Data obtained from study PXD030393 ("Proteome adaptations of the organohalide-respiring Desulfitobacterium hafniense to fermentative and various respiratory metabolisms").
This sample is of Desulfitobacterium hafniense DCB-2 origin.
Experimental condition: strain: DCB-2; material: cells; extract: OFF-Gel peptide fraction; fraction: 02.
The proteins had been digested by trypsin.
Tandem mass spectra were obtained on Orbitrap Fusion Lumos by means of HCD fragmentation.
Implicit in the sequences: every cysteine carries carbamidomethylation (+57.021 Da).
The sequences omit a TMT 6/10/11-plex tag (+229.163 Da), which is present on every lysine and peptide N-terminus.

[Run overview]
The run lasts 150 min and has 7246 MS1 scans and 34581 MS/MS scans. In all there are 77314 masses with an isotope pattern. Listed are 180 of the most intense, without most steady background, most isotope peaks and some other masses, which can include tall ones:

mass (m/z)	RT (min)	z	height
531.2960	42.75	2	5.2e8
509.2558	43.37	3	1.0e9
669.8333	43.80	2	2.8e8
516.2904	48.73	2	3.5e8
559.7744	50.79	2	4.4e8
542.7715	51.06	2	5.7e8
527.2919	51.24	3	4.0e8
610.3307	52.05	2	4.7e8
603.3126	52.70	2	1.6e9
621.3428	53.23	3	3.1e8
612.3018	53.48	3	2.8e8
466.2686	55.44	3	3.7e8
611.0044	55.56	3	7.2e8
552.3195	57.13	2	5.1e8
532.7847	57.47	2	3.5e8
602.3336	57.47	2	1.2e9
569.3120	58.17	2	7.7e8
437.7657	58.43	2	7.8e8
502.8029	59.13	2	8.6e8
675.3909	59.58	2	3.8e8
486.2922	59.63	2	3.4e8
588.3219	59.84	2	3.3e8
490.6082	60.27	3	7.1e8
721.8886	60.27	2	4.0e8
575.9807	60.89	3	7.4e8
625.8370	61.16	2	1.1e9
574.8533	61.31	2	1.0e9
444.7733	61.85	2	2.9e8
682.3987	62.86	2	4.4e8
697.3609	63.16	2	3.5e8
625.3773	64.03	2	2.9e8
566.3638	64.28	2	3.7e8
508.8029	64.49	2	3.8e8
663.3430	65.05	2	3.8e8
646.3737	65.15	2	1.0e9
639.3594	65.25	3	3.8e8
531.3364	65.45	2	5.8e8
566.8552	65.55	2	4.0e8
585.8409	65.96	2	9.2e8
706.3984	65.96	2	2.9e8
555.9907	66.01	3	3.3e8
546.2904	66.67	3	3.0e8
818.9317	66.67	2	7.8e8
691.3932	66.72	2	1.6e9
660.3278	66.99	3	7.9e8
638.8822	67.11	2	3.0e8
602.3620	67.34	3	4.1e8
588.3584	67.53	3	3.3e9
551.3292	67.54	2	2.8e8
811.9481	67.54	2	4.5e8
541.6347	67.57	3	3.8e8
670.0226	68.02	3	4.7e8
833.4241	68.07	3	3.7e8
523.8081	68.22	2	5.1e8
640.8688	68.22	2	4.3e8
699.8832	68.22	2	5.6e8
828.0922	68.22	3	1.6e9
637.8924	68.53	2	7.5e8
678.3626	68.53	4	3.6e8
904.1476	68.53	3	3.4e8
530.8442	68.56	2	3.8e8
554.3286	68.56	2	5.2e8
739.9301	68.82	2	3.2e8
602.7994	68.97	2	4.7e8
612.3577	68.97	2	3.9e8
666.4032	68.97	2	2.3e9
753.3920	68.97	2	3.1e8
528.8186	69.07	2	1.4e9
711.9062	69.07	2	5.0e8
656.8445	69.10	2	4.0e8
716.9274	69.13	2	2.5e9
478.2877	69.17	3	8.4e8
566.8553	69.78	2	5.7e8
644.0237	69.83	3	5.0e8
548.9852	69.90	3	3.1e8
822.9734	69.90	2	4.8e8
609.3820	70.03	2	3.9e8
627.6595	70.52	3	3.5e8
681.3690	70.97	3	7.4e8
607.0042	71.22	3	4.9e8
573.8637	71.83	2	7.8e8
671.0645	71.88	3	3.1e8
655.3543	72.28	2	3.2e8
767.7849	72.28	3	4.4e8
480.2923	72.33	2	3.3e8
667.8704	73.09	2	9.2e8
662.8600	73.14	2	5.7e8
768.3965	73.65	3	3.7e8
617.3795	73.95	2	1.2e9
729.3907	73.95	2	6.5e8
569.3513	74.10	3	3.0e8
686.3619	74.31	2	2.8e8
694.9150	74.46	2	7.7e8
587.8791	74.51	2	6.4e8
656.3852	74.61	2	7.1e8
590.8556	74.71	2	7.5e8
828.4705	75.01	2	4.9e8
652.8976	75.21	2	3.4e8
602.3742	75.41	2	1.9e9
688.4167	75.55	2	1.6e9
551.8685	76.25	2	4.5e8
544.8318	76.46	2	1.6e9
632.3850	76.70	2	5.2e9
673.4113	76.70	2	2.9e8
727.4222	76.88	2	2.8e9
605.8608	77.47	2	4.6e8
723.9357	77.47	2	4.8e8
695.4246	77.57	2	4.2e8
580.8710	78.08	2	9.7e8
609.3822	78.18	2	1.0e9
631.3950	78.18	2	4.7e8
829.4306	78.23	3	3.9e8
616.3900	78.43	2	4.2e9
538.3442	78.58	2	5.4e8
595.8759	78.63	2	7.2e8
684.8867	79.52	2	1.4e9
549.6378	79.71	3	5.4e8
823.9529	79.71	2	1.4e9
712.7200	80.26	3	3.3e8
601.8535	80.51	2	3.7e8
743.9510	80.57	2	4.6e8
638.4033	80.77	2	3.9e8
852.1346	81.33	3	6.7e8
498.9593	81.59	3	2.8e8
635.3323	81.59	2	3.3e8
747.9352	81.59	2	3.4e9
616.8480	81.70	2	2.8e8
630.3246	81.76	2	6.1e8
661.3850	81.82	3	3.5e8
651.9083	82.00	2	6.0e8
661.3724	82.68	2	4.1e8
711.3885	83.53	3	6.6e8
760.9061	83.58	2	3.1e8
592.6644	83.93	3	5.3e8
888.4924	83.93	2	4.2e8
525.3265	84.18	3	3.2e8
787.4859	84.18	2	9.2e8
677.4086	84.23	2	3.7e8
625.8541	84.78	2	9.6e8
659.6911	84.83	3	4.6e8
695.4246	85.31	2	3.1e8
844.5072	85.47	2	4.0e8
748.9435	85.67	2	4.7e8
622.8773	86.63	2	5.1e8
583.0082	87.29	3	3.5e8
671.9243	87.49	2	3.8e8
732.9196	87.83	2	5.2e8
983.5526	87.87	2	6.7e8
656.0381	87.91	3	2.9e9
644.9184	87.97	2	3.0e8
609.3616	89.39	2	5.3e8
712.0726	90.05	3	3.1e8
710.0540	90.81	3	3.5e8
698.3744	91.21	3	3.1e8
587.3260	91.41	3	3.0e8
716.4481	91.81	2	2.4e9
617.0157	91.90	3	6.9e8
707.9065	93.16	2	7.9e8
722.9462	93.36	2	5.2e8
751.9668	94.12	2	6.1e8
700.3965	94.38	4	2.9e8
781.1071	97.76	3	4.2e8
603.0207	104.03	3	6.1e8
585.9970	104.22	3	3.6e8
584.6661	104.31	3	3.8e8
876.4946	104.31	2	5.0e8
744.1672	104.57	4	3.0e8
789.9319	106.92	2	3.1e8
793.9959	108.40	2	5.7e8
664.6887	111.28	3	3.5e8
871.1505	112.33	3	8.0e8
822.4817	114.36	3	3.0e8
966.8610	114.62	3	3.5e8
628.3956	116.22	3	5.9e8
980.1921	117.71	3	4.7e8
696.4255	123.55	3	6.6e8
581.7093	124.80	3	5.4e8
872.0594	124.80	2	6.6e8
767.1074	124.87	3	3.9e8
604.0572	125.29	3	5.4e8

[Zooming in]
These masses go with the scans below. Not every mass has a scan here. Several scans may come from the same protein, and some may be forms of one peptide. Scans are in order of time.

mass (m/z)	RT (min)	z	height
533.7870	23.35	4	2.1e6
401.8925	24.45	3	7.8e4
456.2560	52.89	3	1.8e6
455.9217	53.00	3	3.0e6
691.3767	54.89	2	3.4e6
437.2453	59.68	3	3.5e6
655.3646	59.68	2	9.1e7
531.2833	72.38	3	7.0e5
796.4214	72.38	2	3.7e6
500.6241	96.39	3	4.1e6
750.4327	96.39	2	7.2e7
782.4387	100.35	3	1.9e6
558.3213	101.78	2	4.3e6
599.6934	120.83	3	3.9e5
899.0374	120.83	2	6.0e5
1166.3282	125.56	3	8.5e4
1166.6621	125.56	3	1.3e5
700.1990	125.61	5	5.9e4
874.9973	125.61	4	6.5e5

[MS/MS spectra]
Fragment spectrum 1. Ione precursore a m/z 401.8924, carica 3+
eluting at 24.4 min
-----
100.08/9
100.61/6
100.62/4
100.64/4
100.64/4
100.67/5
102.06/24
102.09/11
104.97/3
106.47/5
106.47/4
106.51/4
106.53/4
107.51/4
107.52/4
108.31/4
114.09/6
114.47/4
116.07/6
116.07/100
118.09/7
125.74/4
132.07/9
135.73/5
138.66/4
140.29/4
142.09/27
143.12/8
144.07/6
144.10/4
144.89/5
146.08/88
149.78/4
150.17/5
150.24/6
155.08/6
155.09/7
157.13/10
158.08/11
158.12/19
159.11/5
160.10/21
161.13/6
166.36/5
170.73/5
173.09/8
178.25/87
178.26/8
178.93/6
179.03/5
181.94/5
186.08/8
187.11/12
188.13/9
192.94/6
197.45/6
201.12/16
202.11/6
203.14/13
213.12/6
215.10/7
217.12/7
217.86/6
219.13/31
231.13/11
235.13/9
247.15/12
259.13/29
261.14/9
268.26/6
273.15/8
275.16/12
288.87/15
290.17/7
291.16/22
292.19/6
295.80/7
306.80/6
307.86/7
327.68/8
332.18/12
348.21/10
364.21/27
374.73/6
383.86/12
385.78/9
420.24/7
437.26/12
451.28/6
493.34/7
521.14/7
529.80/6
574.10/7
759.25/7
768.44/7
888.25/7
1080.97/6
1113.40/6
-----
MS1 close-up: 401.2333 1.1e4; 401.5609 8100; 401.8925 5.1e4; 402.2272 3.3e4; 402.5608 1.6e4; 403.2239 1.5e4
Hits: unidentified

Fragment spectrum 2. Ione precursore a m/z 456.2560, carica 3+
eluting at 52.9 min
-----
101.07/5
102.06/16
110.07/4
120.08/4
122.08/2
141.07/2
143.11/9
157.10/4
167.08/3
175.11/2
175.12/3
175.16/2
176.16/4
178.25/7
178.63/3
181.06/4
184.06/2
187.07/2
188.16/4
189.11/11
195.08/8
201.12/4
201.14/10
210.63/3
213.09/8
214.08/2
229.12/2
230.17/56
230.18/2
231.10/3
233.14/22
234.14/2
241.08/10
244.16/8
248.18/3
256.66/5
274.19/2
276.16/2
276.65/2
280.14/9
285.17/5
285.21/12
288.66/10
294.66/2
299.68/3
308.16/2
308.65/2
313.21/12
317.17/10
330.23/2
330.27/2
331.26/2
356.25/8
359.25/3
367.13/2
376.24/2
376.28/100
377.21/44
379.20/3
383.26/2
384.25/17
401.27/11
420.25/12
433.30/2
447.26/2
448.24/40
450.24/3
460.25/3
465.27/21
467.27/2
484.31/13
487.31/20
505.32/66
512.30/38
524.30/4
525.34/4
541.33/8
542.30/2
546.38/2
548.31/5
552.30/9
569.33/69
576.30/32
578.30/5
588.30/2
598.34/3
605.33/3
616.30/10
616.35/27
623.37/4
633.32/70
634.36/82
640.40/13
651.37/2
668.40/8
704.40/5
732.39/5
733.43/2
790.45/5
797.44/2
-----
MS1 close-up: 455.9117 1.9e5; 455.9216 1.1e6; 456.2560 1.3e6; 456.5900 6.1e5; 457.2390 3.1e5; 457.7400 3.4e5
Hits:
1) M(ox)AQGVEEK via the M+1 peak - near certain, 99%
Protein: N5-carboxyaminoimidazole ribonucleotide mutase (purE, B8FNZ9)
Interpreted peaks: 376.28 y1 +K; 505.32 y2 +E; 634.36 y3 +E; 733.43 y4 +V; 790.45 y5 +G; 377.21 b1 +M(ox); 448.24 b2 +A; 576.30 b3 +Q; 633.32 b4 +G; 732.39 b5 +V; 359.25 y1-NH3; 487.31 y2-H2O; 244.16 y2-H2O(2+); 616.35 y3-H2O; 384.25 b2-CH4SO; 512.30 b3-CH4SO; 569.33 b4-CH4SO; 616.30 b4-NH3; 668.40 b5-CH4SO; 797.44 b6-CH4SO; 420.25 a2; 548.31 a3; 605.33 a4; 704.40 a5; 450.24 precursor-NH3(3+); 157.10 internal-GV; 201.12 internal-VE-CO; 229.12 internal-VE; 101.07 immonium Q; 102.06 immonium E; 230.17 tag ion

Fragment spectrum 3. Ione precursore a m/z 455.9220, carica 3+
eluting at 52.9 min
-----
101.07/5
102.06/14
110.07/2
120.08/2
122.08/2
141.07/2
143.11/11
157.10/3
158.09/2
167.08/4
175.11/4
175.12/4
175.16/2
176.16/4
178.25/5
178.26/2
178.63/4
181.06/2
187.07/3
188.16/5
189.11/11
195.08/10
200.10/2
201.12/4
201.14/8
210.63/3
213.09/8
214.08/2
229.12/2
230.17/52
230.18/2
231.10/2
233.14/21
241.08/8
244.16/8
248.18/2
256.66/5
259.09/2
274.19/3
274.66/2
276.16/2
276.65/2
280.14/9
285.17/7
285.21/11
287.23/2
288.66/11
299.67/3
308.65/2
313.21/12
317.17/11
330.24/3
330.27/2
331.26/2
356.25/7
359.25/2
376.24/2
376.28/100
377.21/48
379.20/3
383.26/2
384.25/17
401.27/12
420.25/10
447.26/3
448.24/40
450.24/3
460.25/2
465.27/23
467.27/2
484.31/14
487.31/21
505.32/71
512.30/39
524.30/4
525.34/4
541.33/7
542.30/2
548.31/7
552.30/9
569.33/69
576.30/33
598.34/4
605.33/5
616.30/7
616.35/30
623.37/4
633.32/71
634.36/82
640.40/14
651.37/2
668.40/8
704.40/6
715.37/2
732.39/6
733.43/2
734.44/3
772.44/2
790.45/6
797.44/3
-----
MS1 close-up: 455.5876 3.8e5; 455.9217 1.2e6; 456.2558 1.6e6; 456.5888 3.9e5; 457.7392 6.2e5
Hits:
1) M(ox)AQGVEEK - near certain, 99%
Protein: N5-carboxyaminoimidazole ribonucleotide mutase (purE, B8FNZ9)
Interpreted peaks: 376.28 y1 +K; 505.32 y2 +E; 634.36 y3 +E; 733.43 y4 +V; 790.45 y5 +G; 377.21 b1 +M(ox); 448.24 b2 +A; 576.30 b3 +Q; 633.32 b4 +G; 732.39 b5 +V; 359.25 y1-NH3; 487.31 y2-H2O; 244.16 y2-H2O(2+); 616.35 y3-H2O; 772.44 y5-H2O; 384.25 b2-CH4SO; 512.30 b3-CH4SO; 569.33 b4-CH4SO; 616.30 b4-NH3; 668.40 b5-CH4SO; 715.37 b5-NH3; 797.44 b6-CH4SO; 420.25 a2; 548.31 a3; 605.33 a4; 704.40 a5; 450.24 precursor-NH3(3+); 157.10 internal-GV; 200.10 internal-AQ; 201.12 internal-VE-CO; 229.12 internal-VE; 231.10 internal-EE-CO; 241.08 internal-EE-H2O; 259.09 internal-EE; 101.07 immonium Q; 102.06 immonium E; 230.17 tag ion

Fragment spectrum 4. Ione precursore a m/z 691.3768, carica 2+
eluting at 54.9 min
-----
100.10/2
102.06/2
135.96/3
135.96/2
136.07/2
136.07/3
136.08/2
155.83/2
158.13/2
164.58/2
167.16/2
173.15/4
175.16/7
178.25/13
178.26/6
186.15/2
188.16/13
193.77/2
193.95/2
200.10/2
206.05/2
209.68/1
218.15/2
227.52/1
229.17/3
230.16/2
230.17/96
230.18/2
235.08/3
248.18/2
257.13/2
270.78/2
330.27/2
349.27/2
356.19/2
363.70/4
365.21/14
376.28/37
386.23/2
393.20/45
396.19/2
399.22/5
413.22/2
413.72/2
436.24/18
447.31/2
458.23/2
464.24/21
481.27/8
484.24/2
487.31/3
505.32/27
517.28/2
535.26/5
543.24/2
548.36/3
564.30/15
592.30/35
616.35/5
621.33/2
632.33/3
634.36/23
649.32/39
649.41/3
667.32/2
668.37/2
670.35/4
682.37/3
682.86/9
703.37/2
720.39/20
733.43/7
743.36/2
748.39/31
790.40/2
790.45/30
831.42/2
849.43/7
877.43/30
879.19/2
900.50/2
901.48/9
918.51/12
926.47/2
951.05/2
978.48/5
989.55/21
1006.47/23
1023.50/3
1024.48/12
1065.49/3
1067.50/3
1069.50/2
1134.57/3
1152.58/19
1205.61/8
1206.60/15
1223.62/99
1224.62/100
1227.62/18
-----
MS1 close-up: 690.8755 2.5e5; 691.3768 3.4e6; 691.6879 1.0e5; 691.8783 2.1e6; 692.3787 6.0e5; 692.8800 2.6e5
Compared with scan 3, the neutral mass is about 15.99 Da heavier. The peaks in common include that scan's y1, y2, y3, y4 and y5. Shifted by that mass: scan 3's b1 to 393.20, b2 to 464.24, b3 to 592.30, b4 to 649.32, b5 to 748.39.
Hits:
1) M(diox)AQGVEEK - very likely, 90%
Protein: N5-carboxyaminoimidazole ribonucleotide mutase (purE, B8FNZ9)
Interpreted peaks: 376.28 y1 +K; 505.32 y2 +E; 634.36 y3 +E; 733.43 y4 +V; 790.45 y5 +G; 918.51 y6 +Q; 989.55 y7 +A; 393.20 b1 +M(diox); 464.24 b2 +A; 592.30 b3 +Q; 649.32 b4 +G; 748.39 b5 +V; 877.43 b6 +E; 1006.47 b7 +E; 487.31 y2-H2O; 616.35 y3-H2O; 900.50 y6-H2O; 901.48 y6-NH3; 365.21 a1; 436.24 a2; 564.30 a3; 621.33 a4; 720.39 a5; 849.43 a6; 978.48 a7; 682.37 precursor-H2O(2+); 682.86 precursor-NH3(2+); 200.10 internal-AQ; 257.13 internal-AQG; 356.19 internal-AQGV; 102.06 immonium E; 230.17 tag ion

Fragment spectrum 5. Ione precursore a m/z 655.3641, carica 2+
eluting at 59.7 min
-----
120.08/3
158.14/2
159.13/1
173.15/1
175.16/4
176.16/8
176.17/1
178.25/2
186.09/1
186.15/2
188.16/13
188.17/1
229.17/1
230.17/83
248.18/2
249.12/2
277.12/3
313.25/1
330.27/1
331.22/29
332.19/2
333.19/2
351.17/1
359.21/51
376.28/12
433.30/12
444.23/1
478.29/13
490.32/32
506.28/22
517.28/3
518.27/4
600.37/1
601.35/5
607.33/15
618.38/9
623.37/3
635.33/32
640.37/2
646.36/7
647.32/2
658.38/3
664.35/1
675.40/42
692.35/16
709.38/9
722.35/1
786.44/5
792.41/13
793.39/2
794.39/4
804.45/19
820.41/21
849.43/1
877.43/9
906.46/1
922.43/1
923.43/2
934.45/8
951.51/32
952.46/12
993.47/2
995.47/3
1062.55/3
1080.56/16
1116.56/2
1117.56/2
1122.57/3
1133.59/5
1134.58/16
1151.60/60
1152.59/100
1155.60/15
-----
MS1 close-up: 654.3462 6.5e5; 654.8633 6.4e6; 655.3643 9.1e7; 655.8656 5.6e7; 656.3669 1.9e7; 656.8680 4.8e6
Hits:
1) EFEGQGGK - near certain, 99%
Protein: N5-carboxyaminoimidazole ribonucleotide mutase (purE, B8FNZ9)
Interpreted peaks: 376.28 y1 +K; 433.30 y2 +G; 490.32 y3 +G; 618.38 y4 +Q; 675.40 y5 +G; 804.45 y6 +E; 951.51 y7 +F; 359.21 b1 +E; 506.28 b2 +F; 635.33 b3 +E; 692.35 b4 +G; 820.41 b5 +Q; 877.43 b6 +G; 934.45 b7 +G; 600.37 y4-H2O; 601.35 y4-NH3; 658.38 y5-NH3; 786.44 y6-H2O; 331.22 a1; 478.29 a2; 607.33 a3; 664.35 a4; 792.41 a5; 849.43 a6; 906.46 a7; 646.36 precursor-H2O(2+); 186.09 internal-GQ; 249.12 internal-FE-CO; 277.12 internal-FE; 120.08 immonium F; 230.17 tag ion

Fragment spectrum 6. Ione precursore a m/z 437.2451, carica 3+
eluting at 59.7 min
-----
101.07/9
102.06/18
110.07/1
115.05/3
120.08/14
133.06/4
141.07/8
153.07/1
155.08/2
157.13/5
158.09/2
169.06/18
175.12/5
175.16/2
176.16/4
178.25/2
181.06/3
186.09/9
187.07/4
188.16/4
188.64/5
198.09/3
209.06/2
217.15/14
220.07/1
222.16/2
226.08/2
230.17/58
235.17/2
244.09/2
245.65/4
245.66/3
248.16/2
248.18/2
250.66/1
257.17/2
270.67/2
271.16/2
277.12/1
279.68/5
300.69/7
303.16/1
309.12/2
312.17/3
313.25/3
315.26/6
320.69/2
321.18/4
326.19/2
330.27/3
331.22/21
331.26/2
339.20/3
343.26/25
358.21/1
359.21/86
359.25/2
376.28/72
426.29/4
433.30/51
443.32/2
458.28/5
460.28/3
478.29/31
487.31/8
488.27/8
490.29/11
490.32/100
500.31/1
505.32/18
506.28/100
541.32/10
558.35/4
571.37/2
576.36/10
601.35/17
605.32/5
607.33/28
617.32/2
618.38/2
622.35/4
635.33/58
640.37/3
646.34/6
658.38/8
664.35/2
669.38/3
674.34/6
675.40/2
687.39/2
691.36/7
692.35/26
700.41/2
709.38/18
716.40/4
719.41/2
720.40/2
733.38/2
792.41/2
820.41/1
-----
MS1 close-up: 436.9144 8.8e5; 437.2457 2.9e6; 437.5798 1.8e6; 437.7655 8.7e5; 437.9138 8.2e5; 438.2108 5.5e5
Same neutral mass as scan 5, at another charge and at about the same time. Recurring here: scan 5's b3, b4, b5, y1, y2, y3, y4 and y5.
Hits:
1) EFEGQGGK - near certain, 99%
Protein: N5-carboxyaminoimidazole ribonucleotide mutase (purE, B8FNZ9)
Interpreted peaks: 376.28 y1 +K; 188.64 y1(2+); 433.30 y2 +G; 217.15 y2(2+); 490.32 y3 +G; 245.66 y3(2+); 618.38 y4 +Q; 675.40 y5 +G; 359.21 b1 +E; 506.28 b2 +F; 635.33 b3 +E; 692.35 b4 +G; 820.41 b5 +Q; 359.25 y1-NH3; 601.35 y4-NH3; 658.38 y5-NH3; 488.27 b2-H2O; 617.32 b3-H2O; 674.34 b4-H2O; 331.22 a1; 478.29 a2; 607.33 a3; 664.35 a4; 792.41 a5; 115.05 internal-GG; 158.09 internal-GQ-CO; 169.06 internal-EG-H2O; 186.09 internal-GQ; 187.07 internal-EG; 277.12 internal-FE; 101.07 immonium Q; 102.06 immonium E; 120.08 immonium F; 230.17 tag ion

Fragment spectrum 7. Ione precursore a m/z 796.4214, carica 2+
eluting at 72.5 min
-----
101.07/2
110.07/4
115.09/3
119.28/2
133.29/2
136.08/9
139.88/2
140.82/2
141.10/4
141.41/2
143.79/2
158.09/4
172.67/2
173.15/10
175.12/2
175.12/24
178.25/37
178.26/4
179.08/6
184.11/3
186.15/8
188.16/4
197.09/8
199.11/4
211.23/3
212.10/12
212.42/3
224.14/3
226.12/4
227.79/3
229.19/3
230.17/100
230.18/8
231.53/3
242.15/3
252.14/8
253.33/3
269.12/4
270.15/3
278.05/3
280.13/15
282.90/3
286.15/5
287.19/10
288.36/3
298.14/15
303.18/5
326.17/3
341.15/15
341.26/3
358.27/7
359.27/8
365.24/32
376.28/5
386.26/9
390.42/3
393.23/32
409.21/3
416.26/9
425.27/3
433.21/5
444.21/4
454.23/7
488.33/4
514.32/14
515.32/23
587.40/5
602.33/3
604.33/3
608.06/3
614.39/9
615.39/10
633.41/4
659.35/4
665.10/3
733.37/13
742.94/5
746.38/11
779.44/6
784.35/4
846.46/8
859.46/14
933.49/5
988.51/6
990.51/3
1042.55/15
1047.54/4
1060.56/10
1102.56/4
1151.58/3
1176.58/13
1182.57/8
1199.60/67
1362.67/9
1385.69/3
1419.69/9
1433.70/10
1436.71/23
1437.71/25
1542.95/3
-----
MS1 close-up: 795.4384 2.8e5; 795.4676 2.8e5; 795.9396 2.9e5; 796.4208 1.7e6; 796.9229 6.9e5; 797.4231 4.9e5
Hits:
1) YPNELSGGELQR - near certain, 99%
Protein: ABC transporter related (Dhaf_1275, B8G214)
Interpreted peaks: 175.12 y1 +R; 303.18 y2 +Q; 416.26 y3 +L; 602.33 y5 +GE; 659.35 y6 +G; 746.38 y7 +S; 859.46 y8 +L; 988.51 y9 +E; 1102.56 y10 +N; 1199.60 y11 +P; 393.23 b1 +Y; 604.33 b3 +PN; 733.37 b4 +E; 846.46 b5 +L; 933.49 b6 +S; 990.51 b7 +G; 1047.54 b8 +G; 1176.58 b9 +E; 158.09 y1-NH3; 286.15 y2-NH3; 1182.57 y11-NH3; 365.24 a1; 341.15 internal-PNE; 444.21 internal-NELS; 454.23 internal-PNEL; 101.07 immonium Q; 136.08 immonium Y; 230.17 tag ion

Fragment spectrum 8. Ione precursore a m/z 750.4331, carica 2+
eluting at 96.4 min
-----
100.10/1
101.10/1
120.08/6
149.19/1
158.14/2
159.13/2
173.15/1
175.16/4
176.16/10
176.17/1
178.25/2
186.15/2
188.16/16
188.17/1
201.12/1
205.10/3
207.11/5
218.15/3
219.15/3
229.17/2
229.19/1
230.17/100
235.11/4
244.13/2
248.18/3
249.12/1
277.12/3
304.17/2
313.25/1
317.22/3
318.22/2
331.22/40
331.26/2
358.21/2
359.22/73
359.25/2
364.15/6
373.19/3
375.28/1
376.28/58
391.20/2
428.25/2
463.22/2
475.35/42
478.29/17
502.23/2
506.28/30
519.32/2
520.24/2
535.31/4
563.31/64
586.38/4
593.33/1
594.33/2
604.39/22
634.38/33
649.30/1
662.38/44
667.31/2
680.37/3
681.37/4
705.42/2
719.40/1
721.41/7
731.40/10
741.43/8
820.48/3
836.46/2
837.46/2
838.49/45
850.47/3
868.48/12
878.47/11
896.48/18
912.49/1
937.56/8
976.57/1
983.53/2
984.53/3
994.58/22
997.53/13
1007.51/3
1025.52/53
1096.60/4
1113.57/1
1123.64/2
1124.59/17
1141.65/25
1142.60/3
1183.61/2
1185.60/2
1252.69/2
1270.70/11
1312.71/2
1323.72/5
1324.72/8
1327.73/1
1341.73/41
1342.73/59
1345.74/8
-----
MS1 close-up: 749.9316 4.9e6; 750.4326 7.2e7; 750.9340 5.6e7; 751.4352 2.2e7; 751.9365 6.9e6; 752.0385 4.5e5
Hits:
1) EFGVSFEVK - near certain, 99%
Protein: N5-carboxyaminoimidazole ribonucleotide mutase (purE, B8FNZ9)
Interpreted peaks: 376.28 y1 +K; 475.35 y2 +V; 604.39 y3 +E; 838.49 y5 +SF; 937.56 y6 +V; 994.58 y7 +G; 1141.65 y8 +F; 359.22 b1 +E; 506.28 b2 +F; 563.31 b3 +G; 662.38 b4 +V; 896.48 b6 +SF; 1025.52 b7 +E; 1124.59 b8 +V; 359.25 y1-NH3; 586.38 y3-H2O; 820.48 y5-H2O; 976.57 y7-H2O; 1123.64 y8-H2O; 731.40 b5-H2O; 878.47 b6-H2O; 1007.51 b7-H2O; 331.22 a1; 478.29 a2; 535.31 a3; 634.38 a4; 868.48 a6; 997.53 a7; 1096.60 a8; 741.43 precursor-H2O(2+); 205.10 internal-FG; 207.11 internal-SF-CO; 235.11 internal-SF; 244.13 internal-GVS; 249.12 internal-FE-CO; 277.12 internal-FE; 304.17 internal-FGV; 364.15 internal-SFE; 391.20 internal-FGVS; 463.22 internal-VSFE; 120.08 immonium F; 230.17 tag ion

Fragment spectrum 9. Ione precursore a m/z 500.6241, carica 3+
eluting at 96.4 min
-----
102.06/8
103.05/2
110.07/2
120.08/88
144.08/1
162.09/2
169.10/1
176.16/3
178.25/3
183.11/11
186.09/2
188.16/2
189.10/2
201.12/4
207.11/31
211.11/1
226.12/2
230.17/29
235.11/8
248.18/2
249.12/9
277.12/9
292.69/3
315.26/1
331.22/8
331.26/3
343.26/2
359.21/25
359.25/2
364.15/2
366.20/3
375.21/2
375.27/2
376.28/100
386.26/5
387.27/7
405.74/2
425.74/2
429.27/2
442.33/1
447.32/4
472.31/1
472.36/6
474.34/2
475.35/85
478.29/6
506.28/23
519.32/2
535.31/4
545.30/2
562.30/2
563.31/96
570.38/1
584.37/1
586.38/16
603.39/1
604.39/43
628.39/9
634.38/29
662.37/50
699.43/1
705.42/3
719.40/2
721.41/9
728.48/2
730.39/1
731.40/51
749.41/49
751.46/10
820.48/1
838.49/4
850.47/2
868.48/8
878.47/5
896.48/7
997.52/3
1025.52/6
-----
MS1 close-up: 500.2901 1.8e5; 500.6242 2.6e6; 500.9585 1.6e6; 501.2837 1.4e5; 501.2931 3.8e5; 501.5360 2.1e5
The same neutral mass as scan 8, in a different charge state and at about the same time. Shared peaks include that scan's b3, b4, b6, b7, y1, y2, y3 and y5.
Hits:
1) EFGVSFEVK - near certain, 99%
Protein: N5-carboxyaminoimidazole ribonucleotide mutase (purE, B8FNZ9)
Interpreted peaks: 376.28 y1 +K; 475.35 y2 +V; 604.39 y3 +E; 751.46 y4 +F; 838.49 y5 +S; 359.21 b1 +E; 506.28 b2 +F; 563.31 b3 +G; 662.37 b4 +V; 749.41 b5 +S; 896.48 b6 +F; 1025.52 b7 +E; 359.25 y1-NH3; 586.38 y3-H2O; 820.48 y5-H2O; 545.30 b3-H2O; 731.40 b5-H2O; 878.47 b6-H2O; 331.22 a1; 478.29 a2; 535.31 a3; 634.38 a4; 721.41 a5; 868.48 a6; 997.52 a7; 207.11 internal-SF-CO; 235.11 internal-SF; 249.12 internal-FE-CO; 277.12 internal-FE; 364.15 internal-SFE; 102.06 immonium E; 120.08 immonium F; 230.17 tag ion

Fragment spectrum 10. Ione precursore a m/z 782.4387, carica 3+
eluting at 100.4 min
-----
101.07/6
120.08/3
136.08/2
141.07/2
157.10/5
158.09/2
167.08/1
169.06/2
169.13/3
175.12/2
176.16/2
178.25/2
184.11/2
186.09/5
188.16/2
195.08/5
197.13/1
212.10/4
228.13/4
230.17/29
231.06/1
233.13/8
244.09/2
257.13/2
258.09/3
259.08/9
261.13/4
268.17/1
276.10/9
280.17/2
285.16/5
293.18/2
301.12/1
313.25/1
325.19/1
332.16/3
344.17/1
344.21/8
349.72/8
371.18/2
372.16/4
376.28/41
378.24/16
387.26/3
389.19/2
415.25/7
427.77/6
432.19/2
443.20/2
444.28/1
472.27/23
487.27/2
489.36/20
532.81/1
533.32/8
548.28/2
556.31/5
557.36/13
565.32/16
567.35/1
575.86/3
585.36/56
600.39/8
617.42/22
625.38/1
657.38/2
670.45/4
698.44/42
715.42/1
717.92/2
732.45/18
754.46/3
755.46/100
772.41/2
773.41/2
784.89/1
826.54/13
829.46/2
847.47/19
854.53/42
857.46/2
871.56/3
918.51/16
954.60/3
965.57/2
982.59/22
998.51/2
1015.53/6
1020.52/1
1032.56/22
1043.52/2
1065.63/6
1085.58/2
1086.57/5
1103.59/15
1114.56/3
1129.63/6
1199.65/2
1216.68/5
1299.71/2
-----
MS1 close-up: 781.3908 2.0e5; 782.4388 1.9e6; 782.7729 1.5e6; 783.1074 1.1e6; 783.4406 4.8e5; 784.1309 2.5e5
Hits:
1) NAGLLGVQM(ox)LANADDQLK - near certain, 99%
Protein: N5-carboxyaminoimidazole ribonucleotide mutase (purE, B8FNZ9)
Interpreted peaks: 376.28 y1 +K; 489.36 y2 +L; 617.42 y3 +Q; 732.45 y4 +D; 847.47 y5 +D; 918.51 y6 +A; 1032.56 y7 +N; 1103.59 y8 +A; 1216.68 y9 +L; 344.21 b1 +N; 415.25 b2 +A; 472.27 b3 +G; 585.36 b4 +L; 698.44 b5 +L; 755.46 b6 +G; 854.53 b7 +V; 982.59 b8 +Q; 1129.63 b9 +M(ox); 600.39 y3-NH3; 715.42 y4-NH3; 829.46 y5-H2O; 1015.53 y7-NH3; 1085.58 y8-H2O; 1086.57 y8-NH3; 1199.65 y9-NH3; 567.35 b4-H2O; 965.57 b8-NH3; 1065.63 b9-CH4SO; 387.26 a2; 444.28 a3; 557.36 a4; 670.45 a5; 826.54 a7; 954.60 a8; 157.10 internal-GV; 158.09 internal-AN-CO; 186.09 internal-AN; 228.13 internal-VQ; 231.06 internal-DD; 233.13 internal-M(ox)L-CO; 244.09 internal-DQ; 257.13 internal-ANA; 261.13 internal-M(ox)L; 276.10 internal-QM(ox); 285.16 internal-GVQ; 301.12 internal-NAD; 332.16 internal-M(ox)LA; 389.19 internal-QM(ox)L; 432.19 internal-GVQM(ox); 101.07 immonium Q; 230.17 tag ion

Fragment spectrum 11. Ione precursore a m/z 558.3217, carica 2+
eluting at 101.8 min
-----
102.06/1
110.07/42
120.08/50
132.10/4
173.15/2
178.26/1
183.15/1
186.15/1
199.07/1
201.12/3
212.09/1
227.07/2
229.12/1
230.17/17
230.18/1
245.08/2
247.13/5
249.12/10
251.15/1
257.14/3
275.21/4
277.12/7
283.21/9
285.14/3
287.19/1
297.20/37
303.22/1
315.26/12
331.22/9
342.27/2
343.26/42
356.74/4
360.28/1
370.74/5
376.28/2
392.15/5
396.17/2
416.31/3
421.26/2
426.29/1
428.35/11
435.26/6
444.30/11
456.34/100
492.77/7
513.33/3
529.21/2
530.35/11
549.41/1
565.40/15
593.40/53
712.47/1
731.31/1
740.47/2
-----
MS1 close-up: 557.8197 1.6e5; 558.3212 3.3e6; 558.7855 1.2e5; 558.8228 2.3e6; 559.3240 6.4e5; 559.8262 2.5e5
Hits:
1) LIHFEDL - near certain, 98%
Protein: ABC transporter related (Dhaf_1275, B8G214)
Interpreted peaks: 132.10 y1 +L; 247.13 y2 +D; 343.26 b1 +L; 456.34 b2 +I; 593.40 b3 +H; 740.47 b4 +F; 370.74 b4(2+); 435.26 b5(2+) +E; 492.77 b6(2+) +D; 229.12 y2-H2O; 315.26 a1; 428.35 a2; 565.40 a3; 712.47 a4; 227.07 internal-ED-H2O; 245.08 internal-ED; 249.12 internal-FE-CO; 251.15 internal-IH; 257.14 internal-HF-CO; 277.12 internal-FE; 285.14 internal-HF; 392.15 internal-FED; 529.21 internal-HFED; 102.06 immonium E; 110.07 immonium H; 120.08 immonium F; 230.17 tag ion

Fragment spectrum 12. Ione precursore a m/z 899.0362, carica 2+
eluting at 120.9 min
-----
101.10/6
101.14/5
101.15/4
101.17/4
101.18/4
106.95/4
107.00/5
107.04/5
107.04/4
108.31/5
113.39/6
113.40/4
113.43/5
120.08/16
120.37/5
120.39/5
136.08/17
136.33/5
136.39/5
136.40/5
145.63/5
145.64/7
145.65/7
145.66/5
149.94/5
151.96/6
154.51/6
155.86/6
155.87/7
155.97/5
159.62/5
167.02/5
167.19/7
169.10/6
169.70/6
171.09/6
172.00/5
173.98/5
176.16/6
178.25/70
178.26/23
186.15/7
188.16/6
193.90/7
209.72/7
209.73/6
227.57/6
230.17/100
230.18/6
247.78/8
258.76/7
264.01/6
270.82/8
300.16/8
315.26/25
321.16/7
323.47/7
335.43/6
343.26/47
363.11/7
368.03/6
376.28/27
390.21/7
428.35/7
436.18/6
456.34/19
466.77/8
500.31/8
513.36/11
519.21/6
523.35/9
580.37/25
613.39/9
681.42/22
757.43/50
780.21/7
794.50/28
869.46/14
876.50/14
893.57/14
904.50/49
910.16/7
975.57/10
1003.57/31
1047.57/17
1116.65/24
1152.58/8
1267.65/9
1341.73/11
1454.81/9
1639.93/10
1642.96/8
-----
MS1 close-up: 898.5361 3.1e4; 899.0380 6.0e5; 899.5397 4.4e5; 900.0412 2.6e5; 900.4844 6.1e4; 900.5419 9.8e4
Hits:
1) LLGEDFVLTGFK - near certain, 99%
Protein: Arsenate reductase and related (Dhaf_2269, B8FST9)
Interpreted peaks: 376.28 y1 +K; 523.35 y2 +F; 580.37 y3 +G; 681.42 y4 +T; 794.50 y5 +L; 893.57 y6 +V; 1341.73 y10; 1454.81 y11 +L; 343.26 b1 +L; 456.34 b2 +L; 513.36 b3 +G; 757.43 b5 +ED; 904.50 b6 +F; 1003.57 b7 +V; 1116.65 b8 +L; 315.26 a1; 428.35 a2; 876.50 a6; 975.57 a7; 300.16 internal-LGE; 120.08 immonium F; 230.17 tag ion

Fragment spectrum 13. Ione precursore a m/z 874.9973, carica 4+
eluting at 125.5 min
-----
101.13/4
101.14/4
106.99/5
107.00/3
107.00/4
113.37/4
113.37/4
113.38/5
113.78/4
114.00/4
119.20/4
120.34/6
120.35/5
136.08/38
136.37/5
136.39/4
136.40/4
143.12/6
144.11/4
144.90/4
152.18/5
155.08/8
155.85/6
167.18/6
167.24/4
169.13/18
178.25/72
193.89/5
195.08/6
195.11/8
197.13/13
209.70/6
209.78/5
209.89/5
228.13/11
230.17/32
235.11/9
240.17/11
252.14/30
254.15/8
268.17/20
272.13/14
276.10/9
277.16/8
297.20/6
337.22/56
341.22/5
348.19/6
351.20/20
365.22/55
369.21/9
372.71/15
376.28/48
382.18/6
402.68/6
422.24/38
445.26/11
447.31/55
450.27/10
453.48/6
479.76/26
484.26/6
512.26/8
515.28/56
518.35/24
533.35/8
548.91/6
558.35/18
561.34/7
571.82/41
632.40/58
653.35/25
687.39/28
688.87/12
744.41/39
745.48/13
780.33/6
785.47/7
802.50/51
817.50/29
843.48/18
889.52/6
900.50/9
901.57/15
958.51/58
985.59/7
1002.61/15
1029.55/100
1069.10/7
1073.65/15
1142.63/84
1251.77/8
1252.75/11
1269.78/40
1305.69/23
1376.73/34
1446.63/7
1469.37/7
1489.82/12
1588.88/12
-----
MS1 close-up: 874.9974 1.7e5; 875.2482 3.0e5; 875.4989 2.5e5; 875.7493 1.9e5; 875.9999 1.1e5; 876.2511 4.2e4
Hits:
1) SGALEGVDALYAIVQM(ox)PPGIPVATVGINAAK - near certain, 99%
Protein: N5-carboxyaminoimidazole ribonucleotide mutase (purE, B8FNZ9)
Interpreted peaks: 376.28 y1 +K; 447.31 y2 +A; 518.35 y3 +A; 632.40 y4 +N; 745.48 y5 +I; 802.50 y6 +G; 901.57 y7 +V; 1002.61 y8 +T; 1073.65 y9 +A; 1269.78 y11 +PV; 817.50 y15(2+); 445.26 b3 +SGA; 558.35 b4 +L; 687.39 b5 +E; 744.41 b6 +G; 843.48 b7 +V; 958.51 b8 +D; 1029.55 b9 +A; 1142.63 b10 +L; 1305.69 b11 +Y; 1376.73 b12 +A; 1489.82 b13 +I; 1588.88 b14 +V; 785.47 y6-NH3; 985.59 y8-NH3; 1251.77 y11-H2O; 1252.75 y11-NH3; 155.08 internal-PG; 169.13 internal-PV-CO; 195.11 internal-PP; 197.13 internal-PV; 228.13 internal-VQ; 235.11 internal-YA; 252.14 internal-PPG; 268.17 internal-PGI; 272.13 internal-GVD; 276.10 internal-QM(ox); 277.16 internal-LY; 341.22 internal-IVQ; 348.19 internal-ALY; 365.22 internal-PPGI; 369.21 internal-PVAT; 561.34 internal-PPGIPV; 136.08 immonium Y; 230.17 tag ion

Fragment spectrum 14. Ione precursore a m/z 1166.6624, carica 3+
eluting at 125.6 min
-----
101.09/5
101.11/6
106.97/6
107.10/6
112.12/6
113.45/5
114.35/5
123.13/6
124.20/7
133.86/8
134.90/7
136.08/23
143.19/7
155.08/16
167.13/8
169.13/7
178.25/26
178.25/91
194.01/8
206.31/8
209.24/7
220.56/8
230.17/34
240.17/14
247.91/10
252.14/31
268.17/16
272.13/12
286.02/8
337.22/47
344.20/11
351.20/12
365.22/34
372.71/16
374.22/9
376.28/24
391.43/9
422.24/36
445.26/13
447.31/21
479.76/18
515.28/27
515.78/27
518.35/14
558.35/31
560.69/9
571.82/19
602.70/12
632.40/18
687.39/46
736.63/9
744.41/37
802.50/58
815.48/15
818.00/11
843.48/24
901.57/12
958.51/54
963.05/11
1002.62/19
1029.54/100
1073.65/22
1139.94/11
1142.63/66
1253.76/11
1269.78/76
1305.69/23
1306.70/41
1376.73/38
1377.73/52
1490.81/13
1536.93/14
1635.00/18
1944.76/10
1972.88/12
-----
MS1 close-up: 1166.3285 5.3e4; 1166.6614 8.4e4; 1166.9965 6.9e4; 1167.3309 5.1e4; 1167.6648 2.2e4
Hits:
1) SGALEGVDALYAIVQM(ox)PPGIPVATVGINAAK via the M+1 peak - likely, 65%
2) SGALEGVDALYAIVQMPP(ox)GIPVATVGINAAK via the M+1 peak - long shot, 20%
3) SGALEGVDALYAIVQMP(ox)PGIPVATVGINAAK via the M+1 peak - long shot, 15%
Protein: N5-carboxyaminoimidazole ribonucleotide mutase (purE, B8FNZ9)
Interpreted peaks (best match): 376.28 y1 +K; 447.31 y2 +A; 518.35 y3 +A; 632.40 y4 +N; 802.50 y6 +GI; 901.57 y7 +V; 1002.62 y8 +T; 1073.65 y9 +A; 1269.78 y11 +PV; 1536.93 y14 +PGI; 374.22 b2 +SG; 445.26 b3 +A; 558.35 b4 +L; 687.39 b5 +E; 744.41 b6 +G; 843.48 b7 +V; 958.51 b8 +D; 1029.54 b9 +A; 1142.63 b10 +L; 1305.69 b11 +Y; 1376.73 b12 +A; 815.48 a7; 155.08 internal-PG; 252.14 internal-PPG; 268.17 internal-PGI; 272.13 internal-GVD; 365.22 internal-PPGI; 136.08 immonium Y; 230.17 tag ion; 1306.70 b11 iso1; 1377.73 b12 iso1

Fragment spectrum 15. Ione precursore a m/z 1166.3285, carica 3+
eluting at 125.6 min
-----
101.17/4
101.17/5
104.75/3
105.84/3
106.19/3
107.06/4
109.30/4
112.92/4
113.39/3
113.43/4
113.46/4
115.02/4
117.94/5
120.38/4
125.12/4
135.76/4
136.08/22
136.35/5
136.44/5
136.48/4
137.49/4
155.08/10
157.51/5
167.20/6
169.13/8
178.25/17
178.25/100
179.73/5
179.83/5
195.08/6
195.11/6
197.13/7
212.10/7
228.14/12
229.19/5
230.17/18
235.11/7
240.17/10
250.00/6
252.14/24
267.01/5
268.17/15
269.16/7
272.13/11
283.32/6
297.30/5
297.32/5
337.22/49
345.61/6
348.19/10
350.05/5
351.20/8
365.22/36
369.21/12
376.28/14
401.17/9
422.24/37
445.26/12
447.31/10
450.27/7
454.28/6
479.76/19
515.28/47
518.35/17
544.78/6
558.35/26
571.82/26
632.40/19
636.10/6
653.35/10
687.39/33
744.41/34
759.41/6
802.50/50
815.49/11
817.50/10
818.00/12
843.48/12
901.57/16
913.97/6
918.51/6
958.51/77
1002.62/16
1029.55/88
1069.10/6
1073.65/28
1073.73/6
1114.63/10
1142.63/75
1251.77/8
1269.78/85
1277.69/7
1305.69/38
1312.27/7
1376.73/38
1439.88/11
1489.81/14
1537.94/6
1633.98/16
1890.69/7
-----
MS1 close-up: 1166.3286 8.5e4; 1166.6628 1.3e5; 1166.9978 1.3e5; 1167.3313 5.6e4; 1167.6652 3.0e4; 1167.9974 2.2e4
The same neutral mass as scan 13, at another charge and at about the same time. Shared peaks include scan 13's y3, y4, y6, y7, y8, y9, y11 and y15(2+).
Hits:
1) SGALEGVDALYAIVQM(ox)PPGIPVATVGINAAK - near certain, 99%
Protein: N5-carboxyaminoimidazole ribonucleotide mutase (purE, B8FNZ9)
Interpreted peaks: 376.28 y1 +K; 447.31 y2 +A; 518.35 y3 +A; 632.40 y4 +N; 802.50 y6 +GI; 901.57 y7 +V; 1002.62 y8 +T; 1073.65 y9 +A; 1269.78 y11 +PV; 1439.88 y13 +GI; 1633.98 y15 +PP; 817.50 y15(2+); 445.26 b3 +SGA; 558.35 b4 +L; 687.39 b5 +E; 744.41 b6 +G; 843.48 b7 +V; 958.51 b8 +D; 1029.55 b9 +A; 1142.63 b10 +L; 1305.69 b11 +Y; 1376.73 b12 +A; 1489.81 b13 +I; 1251.77 y11-H2O; 815.49 a7; 1114.63 a10; 1277.69 a11; 155.08 internal-PG; 169.13 internal-PV-CO; 195.11 internal-PP; 197.13 internal-PV; 228.14 internal-VQ; 235.11 internal-YA; 252.14 internal-PPG; 268.17 internal-PGI; 272.13 internal-GVD; 348.19 internal-ALY; 365.22 internal-PPGI; 369.21 internal-PVAT; 401.17 internal-EGVD; 136.08 immonium Y; 230.17 tag ion; 818.00 y15(2+) iso1

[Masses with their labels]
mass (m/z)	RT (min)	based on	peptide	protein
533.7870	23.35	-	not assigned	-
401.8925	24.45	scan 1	not assigned	-
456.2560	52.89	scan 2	M(ox)AQGVEEK via the M+1 peak	purE
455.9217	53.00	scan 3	M(ox)AQGVEEK	purE
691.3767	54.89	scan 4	M(diox)AQGVEEK	purE
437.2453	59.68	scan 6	EFEGQGGK	purE
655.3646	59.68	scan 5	EFEGQGGK	purE
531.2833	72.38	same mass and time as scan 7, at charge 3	YPNELSGGELQR	ABC transporter related (B8G214)
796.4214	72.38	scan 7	YPNELSGGELQR	ABC transporter related (B8G214)
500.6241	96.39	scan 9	EFGVSFEVK	purE
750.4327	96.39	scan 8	EFGVSFEVK	purE
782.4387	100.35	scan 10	NAGLLGVQM(ox)LANADDQLK	purE
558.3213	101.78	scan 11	LIHFEDL	ABC transporter related (B8G214)
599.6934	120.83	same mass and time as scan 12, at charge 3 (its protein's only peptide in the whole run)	LLGEDFVLTGFK	Arsenate reductase and related (B8FST9) (rests on one peptide)
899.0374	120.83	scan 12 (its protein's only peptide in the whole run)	LLGEDFVLTGFK	Arsenate reductase and related (B8FST9) (rests on one peptide)
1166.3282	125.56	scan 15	SGALEGVDALYAIVQM(ox)PPGIPVATVGINAAK	purE
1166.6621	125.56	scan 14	SGALEGVDALYAIVQM(ox)PPGIPVATVGINAAK via the M+1 peak (site uncertain)	purE
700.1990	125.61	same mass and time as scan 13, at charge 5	SGALEGVDALYAIVQM(ox)PPGIPVATVGINAAK	purE
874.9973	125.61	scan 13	SGALEGVDALYAIVQM(ox)PPGIPVATVGINAAK	purE

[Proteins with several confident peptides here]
- Scans 2, 3, 4, 5, 6, 8, 9, 10, 13, 14 and 15: 5 peptides of N5-carboxyaminoimidazole ribonucleotide mutase (purE, B8FNZ9). These scans cover residues 26-34, 51-58, 89-137 and 147-154 of its 164 residues.
- Scans 7 and 11: 2 peptides of ABC transporter related (Dhaf_1275, B8G214). These scans cover residues 119-130 and 193-199 of its 199 residues.